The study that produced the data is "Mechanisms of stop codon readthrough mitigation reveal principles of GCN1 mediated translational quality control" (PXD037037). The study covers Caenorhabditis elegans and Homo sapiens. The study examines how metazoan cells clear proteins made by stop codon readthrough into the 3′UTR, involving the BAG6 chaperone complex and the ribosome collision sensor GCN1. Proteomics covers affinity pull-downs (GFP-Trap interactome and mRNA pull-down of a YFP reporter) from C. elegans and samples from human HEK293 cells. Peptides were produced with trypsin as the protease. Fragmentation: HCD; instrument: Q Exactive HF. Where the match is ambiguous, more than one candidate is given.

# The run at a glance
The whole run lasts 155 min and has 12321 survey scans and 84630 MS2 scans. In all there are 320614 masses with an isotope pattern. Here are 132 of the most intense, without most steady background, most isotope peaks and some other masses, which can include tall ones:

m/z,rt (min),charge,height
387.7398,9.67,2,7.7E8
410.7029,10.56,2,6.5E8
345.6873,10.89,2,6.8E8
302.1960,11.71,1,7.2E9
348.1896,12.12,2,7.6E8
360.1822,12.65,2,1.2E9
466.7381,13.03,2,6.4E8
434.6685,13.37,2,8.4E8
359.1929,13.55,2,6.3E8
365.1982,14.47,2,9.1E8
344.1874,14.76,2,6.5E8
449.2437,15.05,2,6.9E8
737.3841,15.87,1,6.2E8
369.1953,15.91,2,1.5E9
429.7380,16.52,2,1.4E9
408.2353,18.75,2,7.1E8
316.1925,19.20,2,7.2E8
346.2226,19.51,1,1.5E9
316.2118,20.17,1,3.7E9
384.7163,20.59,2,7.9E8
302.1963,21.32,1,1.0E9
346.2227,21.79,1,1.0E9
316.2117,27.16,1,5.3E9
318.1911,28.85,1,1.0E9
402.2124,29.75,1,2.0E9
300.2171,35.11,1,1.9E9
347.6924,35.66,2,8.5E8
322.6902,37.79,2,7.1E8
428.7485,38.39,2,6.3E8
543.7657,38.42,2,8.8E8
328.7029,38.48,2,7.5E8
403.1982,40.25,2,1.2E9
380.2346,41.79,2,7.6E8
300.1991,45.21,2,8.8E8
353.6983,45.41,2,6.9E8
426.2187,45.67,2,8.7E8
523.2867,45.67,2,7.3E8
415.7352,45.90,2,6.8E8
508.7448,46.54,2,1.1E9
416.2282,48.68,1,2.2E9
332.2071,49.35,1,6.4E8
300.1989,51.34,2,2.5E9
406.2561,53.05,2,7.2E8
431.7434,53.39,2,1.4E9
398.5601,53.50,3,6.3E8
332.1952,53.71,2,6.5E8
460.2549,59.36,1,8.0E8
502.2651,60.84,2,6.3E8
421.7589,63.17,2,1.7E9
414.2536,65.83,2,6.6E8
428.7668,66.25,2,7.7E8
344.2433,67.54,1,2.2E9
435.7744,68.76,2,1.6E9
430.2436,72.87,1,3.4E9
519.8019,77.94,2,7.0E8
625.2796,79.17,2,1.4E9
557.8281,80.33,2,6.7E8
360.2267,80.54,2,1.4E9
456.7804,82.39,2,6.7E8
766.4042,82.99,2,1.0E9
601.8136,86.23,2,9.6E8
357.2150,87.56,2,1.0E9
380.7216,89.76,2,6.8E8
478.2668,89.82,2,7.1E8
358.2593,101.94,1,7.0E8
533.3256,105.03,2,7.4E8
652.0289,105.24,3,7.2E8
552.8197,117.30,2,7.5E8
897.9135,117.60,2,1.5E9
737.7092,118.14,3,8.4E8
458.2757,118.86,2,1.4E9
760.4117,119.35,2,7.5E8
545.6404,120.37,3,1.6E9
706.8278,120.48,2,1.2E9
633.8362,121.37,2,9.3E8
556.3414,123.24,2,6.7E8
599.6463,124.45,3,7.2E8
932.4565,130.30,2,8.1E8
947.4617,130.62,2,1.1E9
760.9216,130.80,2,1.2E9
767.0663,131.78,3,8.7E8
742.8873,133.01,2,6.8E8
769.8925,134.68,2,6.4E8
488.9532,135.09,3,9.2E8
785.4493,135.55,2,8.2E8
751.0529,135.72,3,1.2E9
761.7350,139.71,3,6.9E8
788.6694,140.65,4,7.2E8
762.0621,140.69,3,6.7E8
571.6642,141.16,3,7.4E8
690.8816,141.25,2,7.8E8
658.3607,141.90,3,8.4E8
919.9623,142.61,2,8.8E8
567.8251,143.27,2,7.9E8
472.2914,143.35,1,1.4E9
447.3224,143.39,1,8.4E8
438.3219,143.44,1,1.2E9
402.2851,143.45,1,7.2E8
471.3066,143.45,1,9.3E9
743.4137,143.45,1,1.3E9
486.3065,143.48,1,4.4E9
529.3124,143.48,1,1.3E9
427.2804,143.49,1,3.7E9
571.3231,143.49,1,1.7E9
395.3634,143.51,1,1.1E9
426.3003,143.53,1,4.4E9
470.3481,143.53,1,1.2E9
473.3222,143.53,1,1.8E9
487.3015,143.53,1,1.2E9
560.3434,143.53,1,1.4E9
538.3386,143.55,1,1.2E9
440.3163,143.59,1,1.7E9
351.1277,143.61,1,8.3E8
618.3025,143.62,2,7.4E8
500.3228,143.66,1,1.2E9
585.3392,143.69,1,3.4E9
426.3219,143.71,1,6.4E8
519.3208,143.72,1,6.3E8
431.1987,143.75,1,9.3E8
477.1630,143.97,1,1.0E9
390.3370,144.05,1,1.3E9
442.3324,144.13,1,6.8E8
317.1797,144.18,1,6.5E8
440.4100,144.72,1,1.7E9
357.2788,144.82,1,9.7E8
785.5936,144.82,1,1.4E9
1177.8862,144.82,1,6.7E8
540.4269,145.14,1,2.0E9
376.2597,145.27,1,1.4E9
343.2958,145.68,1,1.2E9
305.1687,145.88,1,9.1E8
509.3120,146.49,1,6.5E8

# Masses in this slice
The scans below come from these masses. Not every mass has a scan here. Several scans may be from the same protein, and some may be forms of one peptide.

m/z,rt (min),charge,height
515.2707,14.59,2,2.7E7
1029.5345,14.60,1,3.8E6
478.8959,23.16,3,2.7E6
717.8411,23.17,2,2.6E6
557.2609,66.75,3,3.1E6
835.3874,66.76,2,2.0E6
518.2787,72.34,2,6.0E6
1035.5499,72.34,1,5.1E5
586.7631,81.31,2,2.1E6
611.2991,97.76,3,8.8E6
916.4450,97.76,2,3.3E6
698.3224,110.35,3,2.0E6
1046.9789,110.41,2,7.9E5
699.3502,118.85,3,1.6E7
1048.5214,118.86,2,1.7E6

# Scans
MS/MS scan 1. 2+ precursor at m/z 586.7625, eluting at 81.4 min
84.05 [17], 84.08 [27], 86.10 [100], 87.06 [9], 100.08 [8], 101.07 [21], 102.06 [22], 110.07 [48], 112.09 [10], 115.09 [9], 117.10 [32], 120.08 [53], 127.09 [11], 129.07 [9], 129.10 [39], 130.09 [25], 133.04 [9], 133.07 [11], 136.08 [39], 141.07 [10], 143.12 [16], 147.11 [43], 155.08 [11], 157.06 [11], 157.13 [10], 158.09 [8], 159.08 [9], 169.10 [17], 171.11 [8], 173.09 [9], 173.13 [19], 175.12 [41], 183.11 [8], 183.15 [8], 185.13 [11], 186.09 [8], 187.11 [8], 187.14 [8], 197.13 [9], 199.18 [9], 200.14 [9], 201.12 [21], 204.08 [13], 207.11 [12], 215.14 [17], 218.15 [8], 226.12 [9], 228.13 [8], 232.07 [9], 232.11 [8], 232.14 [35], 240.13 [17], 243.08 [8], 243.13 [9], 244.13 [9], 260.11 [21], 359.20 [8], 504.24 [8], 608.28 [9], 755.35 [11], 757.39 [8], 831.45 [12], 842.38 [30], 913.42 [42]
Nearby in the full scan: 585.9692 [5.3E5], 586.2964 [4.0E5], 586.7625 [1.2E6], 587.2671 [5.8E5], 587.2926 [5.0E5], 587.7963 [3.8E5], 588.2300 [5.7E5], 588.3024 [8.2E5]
Match: VC[Carbamidomethyl]ASFNFDGR
Estimated probability: 99%
Could also be: none
Source protein: PAN domain protein (noah-2, Q9XUE5)
Identified fragments: 87.06 imm(N); 112.09 imm(R-17); 120.08 imm(F); 133.04 imm(C(cam)); 158.09 y1-17; 175.12 y1; 232.11 a2; 232.14 y2; 260.11 b2; 608.28 y5; 755.35 y6; 842.38 y7; 913.42 y8

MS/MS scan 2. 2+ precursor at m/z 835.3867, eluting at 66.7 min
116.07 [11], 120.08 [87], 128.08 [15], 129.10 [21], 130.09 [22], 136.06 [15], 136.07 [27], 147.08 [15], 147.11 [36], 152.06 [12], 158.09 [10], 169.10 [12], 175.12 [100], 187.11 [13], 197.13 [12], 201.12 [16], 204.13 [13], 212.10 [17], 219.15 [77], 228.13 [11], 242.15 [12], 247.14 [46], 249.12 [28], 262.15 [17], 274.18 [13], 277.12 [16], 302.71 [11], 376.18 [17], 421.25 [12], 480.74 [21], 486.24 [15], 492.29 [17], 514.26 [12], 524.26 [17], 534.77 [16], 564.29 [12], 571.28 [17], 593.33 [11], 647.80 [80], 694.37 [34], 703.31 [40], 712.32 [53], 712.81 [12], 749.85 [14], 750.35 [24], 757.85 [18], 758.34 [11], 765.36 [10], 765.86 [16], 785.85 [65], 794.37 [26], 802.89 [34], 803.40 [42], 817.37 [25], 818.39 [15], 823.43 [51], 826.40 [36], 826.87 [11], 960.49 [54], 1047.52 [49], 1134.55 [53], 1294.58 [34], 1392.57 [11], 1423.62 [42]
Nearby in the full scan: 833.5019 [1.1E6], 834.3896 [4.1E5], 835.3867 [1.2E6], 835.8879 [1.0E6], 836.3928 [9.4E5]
Match: VFEC[Carbamidomethyl]SSHETTAFVR
Estimated probability: 99%
Could also be: none
Source protein: PAN domain protein (noah-2, Q9XUE5)
Identified fragments: 120.08 imm(F); 158.09 y1-17; 175.12 y1; 219.15 a2; 247.14 b2; 249.12 int FE-28; 274.18 y2; 277.12 int FE; 376.18 b3; 421.25 y3; 480.74 y8^2; 492.29 y4; 524.26 y9^2; 593.33 y5; 647.80 y11^2; 703.31 y12-18^2; 712.32 y12^2; 785.85 y13^2; 823.43 y7; 826.87 prec-17^2; 960.49 y8; 1047.52 y9; 1134.55 y10; 1294.58 y11; 1423.62 y12

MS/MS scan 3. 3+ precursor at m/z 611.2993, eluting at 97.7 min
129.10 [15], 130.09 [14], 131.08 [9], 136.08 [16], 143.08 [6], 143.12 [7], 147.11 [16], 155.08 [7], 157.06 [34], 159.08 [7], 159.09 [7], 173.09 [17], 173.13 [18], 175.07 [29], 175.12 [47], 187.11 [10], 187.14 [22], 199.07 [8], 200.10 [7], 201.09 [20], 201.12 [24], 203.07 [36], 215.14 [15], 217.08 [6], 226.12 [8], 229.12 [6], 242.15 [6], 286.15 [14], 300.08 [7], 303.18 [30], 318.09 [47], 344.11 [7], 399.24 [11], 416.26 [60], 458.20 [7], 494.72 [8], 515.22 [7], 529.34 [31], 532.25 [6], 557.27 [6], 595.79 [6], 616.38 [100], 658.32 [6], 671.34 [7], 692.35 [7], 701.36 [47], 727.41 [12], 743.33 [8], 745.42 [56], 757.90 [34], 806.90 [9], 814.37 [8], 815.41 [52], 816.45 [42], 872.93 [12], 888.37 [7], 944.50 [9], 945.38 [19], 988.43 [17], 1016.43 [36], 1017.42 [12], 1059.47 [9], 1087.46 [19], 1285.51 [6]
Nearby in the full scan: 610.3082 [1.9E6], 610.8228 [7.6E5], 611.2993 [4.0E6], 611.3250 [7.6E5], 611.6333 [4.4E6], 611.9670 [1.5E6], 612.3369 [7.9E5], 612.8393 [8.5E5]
Match: SDDLGRDEGAAESLLQR
Estimated probability: 99%
Could also be: none
Source protein: Spectrin beta chain (sma-1, G5EFW3)
Identified fragments: 143.08 int AA; 173.09 int AE-28; 173.13 int SL-28; 175.07 a2; 175.12 y1; 199.07 int ES-18; 200.10 int GAA; 201.09 int AE; 201.12 int SL; 203.07 b2; 217.08 int ES; 229.12 int DL; 242.15 int LQ; 286.15 y2-17; 300.08 b3-18; 303.18 y2; 318.09 b3; 399.24 y3-17; 416.26 y3; 458.20 int GRDE; 529.34 y4; 616.38 y5; 692.35 y13-18^2; 701.36 y13^2; 727.41 y6-18; 745.42 y6; 757.90 y14^2; 806.90 y15-17^2; 815.41 y15^2; 816.45 y7; 872.93 y16^2; 888.37 b8; 988.43 a10; 1016.43 b10; 1059.47 a11; 1087.46 b11; 1285.51 b13-18

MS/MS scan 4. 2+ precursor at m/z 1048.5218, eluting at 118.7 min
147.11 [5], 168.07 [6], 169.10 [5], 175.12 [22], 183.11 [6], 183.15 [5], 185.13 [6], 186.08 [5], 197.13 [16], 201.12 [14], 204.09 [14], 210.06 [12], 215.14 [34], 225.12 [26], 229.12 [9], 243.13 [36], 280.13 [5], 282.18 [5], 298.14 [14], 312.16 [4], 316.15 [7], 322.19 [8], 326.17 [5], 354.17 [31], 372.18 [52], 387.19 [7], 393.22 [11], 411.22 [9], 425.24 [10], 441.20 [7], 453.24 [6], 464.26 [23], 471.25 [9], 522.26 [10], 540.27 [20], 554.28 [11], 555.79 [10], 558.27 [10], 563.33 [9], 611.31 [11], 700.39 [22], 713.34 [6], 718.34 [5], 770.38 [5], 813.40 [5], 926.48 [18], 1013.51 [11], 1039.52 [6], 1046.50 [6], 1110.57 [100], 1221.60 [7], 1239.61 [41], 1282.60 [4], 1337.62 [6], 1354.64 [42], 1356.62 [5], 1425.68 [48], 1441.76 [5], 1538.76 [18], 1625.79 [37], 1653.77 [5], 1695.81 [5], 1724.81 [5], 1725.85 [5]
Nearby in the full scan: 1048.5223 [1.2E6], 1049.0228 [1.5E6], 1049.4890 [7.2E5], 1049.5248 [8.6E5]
Match: EIEVSLADEPSPEHVAAFR
Estimated probability: 99%
Could also be: none
Source protein: Spectrin beta chain (sma-1, G5EFW3)
Identified fragments: 175.12 y1; 183.11 int SL-18; 185.13 int LA; 201.12 int SL; 215.14 a2; 225.12 b2-18; 229.12 int EV; 243.13 b2; 298.14 int EVS-18; 316.15 int EVS; 322.19 y2; 354.17 b3-18; 372.18 b3; 387.19 int SLAD; 393.22 y3; 453.24 b4-18; 464.26 y4; 471.25 b4; 540.27 b5-18; 555.79 y10^2; 563.33 y5; 611.31 y11-18^2; 700.39 y6; 713.34 y13^2; 813.40 y15^2; 926.48 y8; 1013.51 y9; 1039.52 prec-18^2; 1110.57 y10; 1221.60 y11-18; 1239.61 y11; 1337.62 y12-17; 1354.64 y12; 1425.68 y13; 1538.76 y14; 1625.79 y15

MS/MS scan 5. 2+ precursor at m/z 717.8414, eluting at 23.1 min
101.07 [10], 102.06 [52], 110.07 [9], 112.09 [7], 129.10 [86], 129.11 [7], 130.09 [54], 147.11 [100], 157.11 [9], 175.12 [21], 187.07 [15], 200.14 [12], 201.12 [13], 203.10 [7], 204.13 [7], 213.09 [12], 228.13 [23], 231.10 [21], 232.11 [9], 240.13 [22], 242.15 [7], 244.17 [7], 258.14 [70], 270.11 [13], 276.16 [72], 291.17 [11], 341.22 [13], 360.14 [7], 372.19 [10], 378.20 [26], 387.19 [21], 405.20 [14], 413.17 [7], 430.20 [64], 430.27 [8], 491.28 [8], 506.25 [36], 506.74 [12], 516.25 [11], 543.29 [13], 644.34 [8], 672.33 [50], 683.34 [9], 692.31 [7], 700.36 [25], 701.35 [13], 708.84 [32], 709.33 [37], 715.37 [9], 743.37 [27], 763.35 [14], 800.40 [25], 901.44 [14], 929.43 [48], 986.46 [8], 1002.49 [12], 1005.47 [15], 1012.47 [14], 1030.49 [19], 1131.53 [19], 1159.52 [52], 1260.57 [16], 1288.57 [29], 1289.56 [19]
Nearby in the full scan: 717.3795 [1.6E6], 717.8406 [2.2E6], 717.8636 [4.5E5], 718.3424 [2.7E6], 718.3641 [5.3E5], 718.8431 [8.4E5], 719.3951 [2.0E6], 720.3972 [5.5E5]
Match: RSADLEAGETEEK
Estimated probability: 99%
Could also be: none
Source protein: PAN domain protein (noah-2, Q9XUE5)
Identified fragments: 102.06 imm(E); 112.09 imm(R-17); 129.10 y1-18; 129.11 a1; 130.09 y1-17; 147.11 y1; 187.07 int AD; 203.10 int ET-28; 213.09 int ET-18; 231.10 int ET; 258.14 y2-18; 276.16 y2; 372.19 b7^2; 387.19 y3-18; 405.20 y3; 430.20 b4; 506.25 y4; 506.74 b10-18^2; 543.29 b5; 644.34 a6; 672.33 b6; 692.31 y6; 708.84 prec-18^2; 709.33 prec-17^2; 715.37 a7; 743.37 b7; 763.35 y7; 800.40 b8; 901.44 a9; 929.43 b9; 1002.49 a10; 1005.47 y9; 1012.47 b10-18; 1030.49 b10; 1131.53 a11; 1159.52 b11; 1260.57 y12-18; 1288.57 b12

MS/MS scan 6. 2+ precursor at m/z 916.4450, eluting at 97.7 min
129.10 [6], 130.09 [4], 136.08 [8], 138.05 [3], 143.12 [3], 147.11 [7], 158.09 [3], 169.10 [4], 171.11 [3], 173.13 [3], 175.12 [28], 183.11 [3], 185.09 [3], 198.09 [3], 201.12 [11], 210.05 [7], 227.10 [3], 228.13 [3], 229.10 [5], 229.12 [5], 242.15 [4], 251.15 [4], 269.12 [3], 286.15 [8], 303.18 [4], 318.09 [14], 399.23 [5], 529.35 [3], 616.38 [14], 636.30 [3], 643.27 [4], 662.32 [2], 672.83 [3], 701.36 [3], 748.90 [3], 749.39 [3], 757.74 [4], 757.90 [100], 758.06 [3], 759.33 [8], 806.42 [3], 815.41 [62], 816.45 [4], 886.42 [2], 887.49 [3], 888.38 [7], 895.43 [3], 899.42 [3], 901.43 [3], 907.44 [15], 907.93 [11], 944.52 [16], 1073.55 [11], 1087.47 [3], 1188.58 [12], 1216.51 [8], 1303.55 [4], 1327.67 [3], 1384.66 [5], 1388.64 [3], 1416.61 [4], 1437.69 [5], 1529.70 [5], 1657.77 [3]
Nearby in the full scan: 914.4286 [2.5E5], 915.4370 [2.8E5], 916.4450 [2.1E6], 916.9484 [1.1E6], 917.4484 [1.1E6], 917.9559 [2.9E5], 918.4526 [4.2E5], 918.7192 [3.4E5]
The same neutral mass as scan 3, in a different charge state and at about the same time. The peaks in common include scan 3's y1, y2, y4, y5, y7, y13^2, y14^2 and y15^2.
Match: SDDLGRDEGAAESLLQR
Estimated probability: 99%
Could also be: none
Source protein: Spectrin beta chain (sma-1, G5EFW3)
Identified fragments: 143.12 int LG-28; 158.09 y1-17; 171.11 int LG; 173.13 int SL-28; 175.12 y1; 183.11 int SL-18; 201.12 int SL; 242.15 int LQ; 286.15 y2-17; 303.18 y2; 318.09 b3; 399.23 y3-17; 529.35 y4; 616.38 y5; 643.27 b13-18^2; 701.36 y13^2; 748.90 y14-18^2; 749.39 y14-17^2; 757.90 y14^2; 759.33 b7; 806.42 y15-18^2; 815.41 y15^2; 816.45 y7; 887.49 y8; 888.38 b8; 907.44 prec-18^2; 907.93 prec-17^2; 944.52 y9; 1073.55 y10; 1087.47 b11; 1188.58 y11; 1216.51 b12; 1303.55 b13; 1327.67 y12-17; 1384.66 y13-17; 1388.64 a14; 1416.61 b14; 1529.70 b15; 1657.77 b16

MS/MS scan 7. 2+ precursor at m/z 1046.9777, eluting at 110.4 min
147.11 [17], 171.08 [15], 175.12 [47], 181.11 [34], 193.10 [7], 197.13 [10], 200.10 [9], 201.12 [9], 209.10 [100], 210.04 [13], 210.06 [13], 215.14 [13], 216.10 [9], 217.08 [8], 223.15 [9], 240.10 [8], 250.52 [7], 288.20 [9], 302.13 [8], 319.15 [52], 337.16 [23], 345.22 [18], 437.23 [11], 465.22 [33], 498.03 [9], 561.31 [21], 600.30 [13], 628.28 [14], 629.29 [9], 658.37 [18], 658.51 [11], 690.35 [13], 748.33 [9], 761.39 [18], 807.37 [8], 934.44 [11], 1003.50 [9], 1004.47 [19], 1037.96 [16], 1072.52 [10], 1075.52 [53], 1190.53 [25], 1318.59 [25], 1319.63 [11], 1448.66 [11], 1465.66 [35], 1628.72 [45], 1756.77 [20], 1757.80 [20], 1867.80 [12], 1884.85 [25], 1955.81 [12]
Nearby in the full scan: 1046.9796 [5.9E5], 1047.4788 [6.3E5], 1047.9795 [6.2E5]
Match: HAQQYFQDANEAESWIR
Estimated probability: 99%
Could also be: none
Source protein: Spectrin beta chain (sma-1, G5EFW3)
Identified fragments: 175.12 y1; 181.11 a2; 200.10 int AQ; 209.10 b2; 288.20 y2; 319.15 b3-18; 337.16 b3; 465.22 b4; 561.31 y4; 628.28 b5; 690.35 y5; 761.39 y6; 1004.47 y8; 1037.96 prec-18^2; 1075.52 y9; 1190.53 y10; 1318.59 y11; 1448.66 y12-17; 1465.66 y12; 1628.72 y13; 1756.77 y14; 1867.80 y15-17; 1884.85 y15

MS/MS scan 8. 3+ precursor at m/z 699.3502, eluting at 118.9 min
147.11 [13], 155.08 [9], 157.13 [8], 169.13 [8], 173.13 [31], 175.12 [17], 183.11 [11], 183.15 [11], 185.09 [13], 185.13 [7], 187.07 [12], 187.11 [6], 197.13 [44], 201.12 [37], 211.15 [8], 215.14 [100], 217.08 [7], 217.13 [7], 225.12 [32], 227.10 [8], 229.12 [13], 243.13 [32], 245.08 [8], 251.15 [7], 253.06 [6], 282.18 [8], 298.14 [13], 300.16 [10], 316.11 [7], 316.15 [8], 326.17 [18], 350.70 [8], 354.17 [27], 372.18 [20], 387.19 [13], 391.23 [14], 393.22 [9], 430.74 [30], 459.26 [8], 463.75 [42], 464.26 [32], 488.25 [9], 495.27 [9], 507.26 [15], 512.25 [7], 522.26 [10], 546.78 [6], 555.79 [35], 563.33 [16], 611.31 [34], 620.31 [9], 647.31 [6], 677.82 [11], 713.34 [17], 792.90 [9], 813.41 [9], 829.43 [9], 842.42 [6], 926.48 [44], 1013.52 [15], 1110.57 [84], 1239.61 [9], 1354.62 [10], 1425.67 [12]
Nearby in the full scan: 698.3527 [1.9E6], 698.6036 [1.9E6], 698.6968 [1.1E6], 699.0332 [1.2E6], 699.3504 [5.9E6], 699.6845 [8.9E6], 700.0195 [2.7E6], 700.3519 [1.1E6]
Same neutral mass as scan 4, in a different charge state and at about the same time. Recurring here: scan 4's y9, y10, y10^2, y11, y12, y13, y13^2 and y15^2.
Match: EIEVSLADEPSPEHVAAFR
Estimated probability: 99%
Could also be: none
Source protein: Spectrin beta chain (sma-1, G5EFW3)
Identified fragments: 157.13 int LA-28; 173.13 int SL-28; 175.12 y1; 183.11 int SL-18; 185.09 int PS; 185.13 int LA; 187.07 int AD; 187.11 int VS; 201.12 int SL; 215.14 a2; 217.08 int DE-28; 225.12 b2-18; 227.10 int EP; 229.12 int EV; 243.13 b2; 245.08 int DE; 298.14 int EVS-18; 300.16 int LAD; 316.11 int ADE; 316.15 int EVS; 350.70 y6^2; 354.17 b3-18; 372.18 b3; 387.19 int SLAD; 393.22 y3; 463.75 y8^2; 464.26 y4; 507.26 y9^2; 546.78 y10-18^2; 555.79 y10^2; 563.33 y5; 611.31 y11-18^2; 620.31 y11^2; 647.31 int PSPEHV; 677.82 y12^2; 713.34 y13^2; 813.41 y15^2; 829.43 y7; 926.48 y8; 1013.52 y9; 1110.57 y10; 1239.61 y11; 1354.62 y12; 1425.67 y13

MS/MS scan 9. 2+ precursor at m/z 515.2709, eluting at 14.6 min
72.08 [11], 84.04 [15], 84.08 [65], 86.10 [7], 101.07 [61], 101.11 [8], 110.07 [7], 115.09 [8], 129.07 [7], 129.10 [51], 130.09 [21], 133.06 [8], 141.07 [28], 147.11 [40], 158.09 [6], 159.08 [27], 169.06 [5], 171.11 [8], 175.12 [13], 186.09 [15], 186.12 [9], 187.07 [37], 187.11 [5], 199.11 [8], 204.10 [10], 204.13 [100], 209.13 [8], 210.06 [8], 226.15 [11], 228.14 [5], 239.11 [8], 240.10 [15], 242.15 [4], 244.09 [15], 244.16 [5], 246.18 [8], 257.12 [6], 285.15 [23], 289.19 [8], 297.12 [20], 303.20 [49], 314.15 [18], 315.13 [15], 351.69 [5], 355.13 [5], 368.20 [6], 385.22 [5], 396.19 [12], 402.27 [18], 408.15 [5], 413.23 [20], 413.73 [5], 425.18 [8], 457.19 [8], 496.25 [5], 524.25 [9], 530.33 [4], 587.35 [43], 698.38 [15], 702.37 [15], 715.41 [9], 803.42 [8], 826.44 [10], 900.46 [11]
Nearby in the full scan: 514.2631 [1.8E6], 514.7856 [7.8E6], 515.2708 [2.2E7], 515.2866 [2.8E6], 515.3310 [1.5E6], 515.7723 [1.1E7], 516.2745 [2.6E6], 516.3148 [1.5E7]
Match: ADQQGQVVGK
Estimated probability: 99%
Could also be: none
Source protein: PAN domain protein (noah-2, Q9XUE5)
Identified fragments: 72.08 imm(V); 84.04 imm(Q-17); 84.08 imm(K-17); 101.07 imm(Q); 101.11 imm(K); 129.10 y1-18; 130.09 y1-17; 147.11 y1; 158.09 int QG-28; 159.08 a2; 169.06 b2-18; 186.09 int QG; 186.12 y2-18; 187.07 b2; 187.11 y2-17; 204.13 y2; 228.14 int QV; 244.09 int DQ; 257.12 int QQ; 285.15 int GQV; 297.12 b3-18; 303.20 y3; 314.15 int QQG; 315.13 b3; 402.27 y4; 413.73 y8-17^2; 425.18 b4-18; 530.33 y5; 587.35 y6; 715.41 y7; 826.44 y8-17

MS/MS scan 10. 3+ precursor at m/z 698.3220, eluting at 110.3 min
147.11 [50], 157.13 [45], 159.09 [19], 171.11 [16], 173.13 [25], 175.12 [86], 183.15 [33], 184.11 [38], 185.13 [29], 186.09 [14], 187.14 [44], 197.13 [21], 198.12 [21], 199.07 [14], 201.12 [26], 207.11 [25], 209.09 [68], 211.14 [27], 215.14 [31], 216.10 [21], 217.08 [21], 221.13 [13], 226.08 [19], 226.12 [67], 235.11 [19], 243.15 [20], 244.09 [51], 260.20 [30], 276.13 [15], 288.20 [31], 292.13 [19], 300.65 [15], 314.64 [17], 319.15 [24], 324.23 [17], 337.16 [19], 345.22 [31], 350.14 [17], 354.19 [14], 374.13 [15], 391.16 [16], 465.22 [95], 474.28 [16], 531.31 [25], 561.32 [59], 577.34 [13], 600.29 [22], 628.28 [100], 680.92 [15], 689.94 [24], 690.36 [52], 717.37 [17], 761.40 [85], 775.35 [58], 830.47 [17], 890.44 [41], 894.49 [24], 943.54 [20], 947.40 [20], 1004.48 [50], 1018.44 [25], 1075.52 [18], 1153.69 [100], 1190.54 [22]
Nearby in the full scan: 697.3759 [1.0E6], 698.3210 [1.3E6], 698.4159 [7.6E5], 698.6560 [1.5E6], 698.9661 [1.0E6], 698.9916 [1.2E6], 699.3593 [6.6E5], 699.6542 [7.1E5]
Same neutral mass as scan 7, at another charge and at about the same time. Recurring here: scan 7's y1, y2, y4, y5, y6, y8, y9 and y10.
Match: HAQQYFQDANEAESWIR
Estimated probability: 99%
Could also be: none
Source protein: Spectrin beta chain (sma-1, G5EFW3)
Identified fragments: 159.09 imm(W); 175.12 y1; 288.20 y2; 314.64 b5^2; 319.15 b3-18; 337.16 b3; 391.16 int FQD; 465.22 b4; 474.28 y3; 561.32 y4; 600.29 a5; 628.28 b5; 690.36 y5; 761.40 y6; 775.35 b6; 890.44 y7; 1004.48 y8; 1018.44 b8; 1075.52 y9; 1190.54 y10

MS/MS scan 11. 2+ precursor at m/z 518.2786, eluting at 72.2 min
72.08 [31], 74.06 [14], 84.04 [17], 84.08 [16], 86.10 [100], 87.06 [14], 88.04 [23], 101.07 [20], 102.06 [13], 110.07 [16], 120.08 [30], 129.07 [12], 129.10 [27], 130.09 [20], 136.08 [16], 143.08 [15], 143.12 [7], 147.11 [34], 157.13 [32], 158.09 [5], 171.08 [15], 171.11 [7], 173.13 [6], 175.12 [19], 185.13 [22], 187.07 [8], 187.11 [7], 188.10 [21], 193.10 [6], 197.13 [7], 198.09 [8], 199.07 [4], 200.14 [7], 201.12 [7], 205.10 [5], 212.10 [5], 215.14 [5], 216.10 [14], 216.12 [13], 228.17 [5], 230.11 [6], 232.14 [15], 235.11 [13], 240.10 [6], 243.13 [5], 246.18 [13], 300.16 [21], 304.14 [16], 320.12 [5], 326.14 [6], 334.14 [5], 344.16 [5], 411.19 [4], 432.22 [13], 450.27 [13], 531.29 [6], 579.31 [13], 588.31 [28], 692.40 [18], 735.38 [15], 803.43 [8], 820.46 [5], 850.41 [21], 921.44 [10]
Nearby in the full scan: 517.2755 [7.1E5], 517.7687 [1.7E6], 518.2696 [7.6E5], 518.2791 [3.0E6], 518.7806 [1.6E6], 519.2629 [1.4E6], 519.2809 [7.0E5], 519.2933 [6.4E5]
Match: NTQLEGFVK
Estimated probability: 99%
Could also be: none
Source protein: PAN domain protein (noah-2, Q9XUE5)
Identified fragments: 72.08 imm(V); 74.06 imm(T); 84.04 imm(E-18); 84.08 imm(K-17); 86.10 imm(L/I); 87.06 a1; 101.07 imm(Q); 102.06 imm(E); 120.08 imm(F); 129.10 y1-18; 130.09 y1-17; 147.11 y1; 188.10 a2; 198.09 b2-18; 199.07 b2-17; 216.10 b2; 228.17 y2-18; 246.18 y2; 300.16 int LEG; 326.14 b3-18; 334.14 int EGF; 344.16 b3; 450.27 y4; 579.31 y5; 692.40 y6; 803.43 y7-17; 820.46 y7

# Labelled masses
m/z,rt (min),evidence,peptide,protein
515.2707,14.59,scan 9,ADQQGQVVGK,noah-2
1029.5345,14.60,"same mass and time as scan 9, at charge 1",ADQQGQVVGK,noah-2
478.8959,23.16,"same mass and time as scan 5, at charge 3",RSADLEAGETEEK,noah-2
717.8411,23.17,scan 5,RSADLEAGETEEK,noah-2
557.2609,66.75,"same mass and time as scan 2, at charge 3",VFEC[Carbamidomethyl]SSHETTAFVR,noah-2
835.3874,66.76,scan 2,VFEC[Carbamidomethyl]SSHETTAFVR,noah-2
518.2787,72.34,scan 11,NTQLEGFVK,noah-2
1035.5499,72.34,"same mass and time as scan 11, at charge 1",NTQLEGFVK,noah-2
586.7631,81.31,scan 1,VC[Carbamidomethyl]ASFNFDGR,noah-2
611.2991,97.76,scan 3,SDDLGRDEGAAESLLQR,sma-1
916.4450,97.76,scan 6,SDDLGRDEGAAESLLQR,sma-1
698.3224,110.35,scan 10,HAQQYFQDANEAESWIR,sma-1
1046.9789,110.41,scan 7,HAQQYFQDANEAESWIR,sma-1
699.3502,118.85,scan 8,EIEVSLADEPSPEHVAAFR,sma-1
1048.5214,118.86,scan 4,EIEVSLADEPSPEHVAAFR,sma-1

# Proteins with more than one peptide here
- Scans 1, 2, 5, 9 and 11: 5 peptides of PAN domain protein (noah-2, Q9XUE5). These scans cover residues 18-31, 70-79, 134-142, 279-288 and 651-663 of its 741 residues.
- Scans 3, 4, 6, 7, 8 and 10: 3 peptides of Spectrin beta chain (sma-1, G5EFW3). These scans cover residues 841-857, 865-881 and 1056-1074 of its 4166 residues.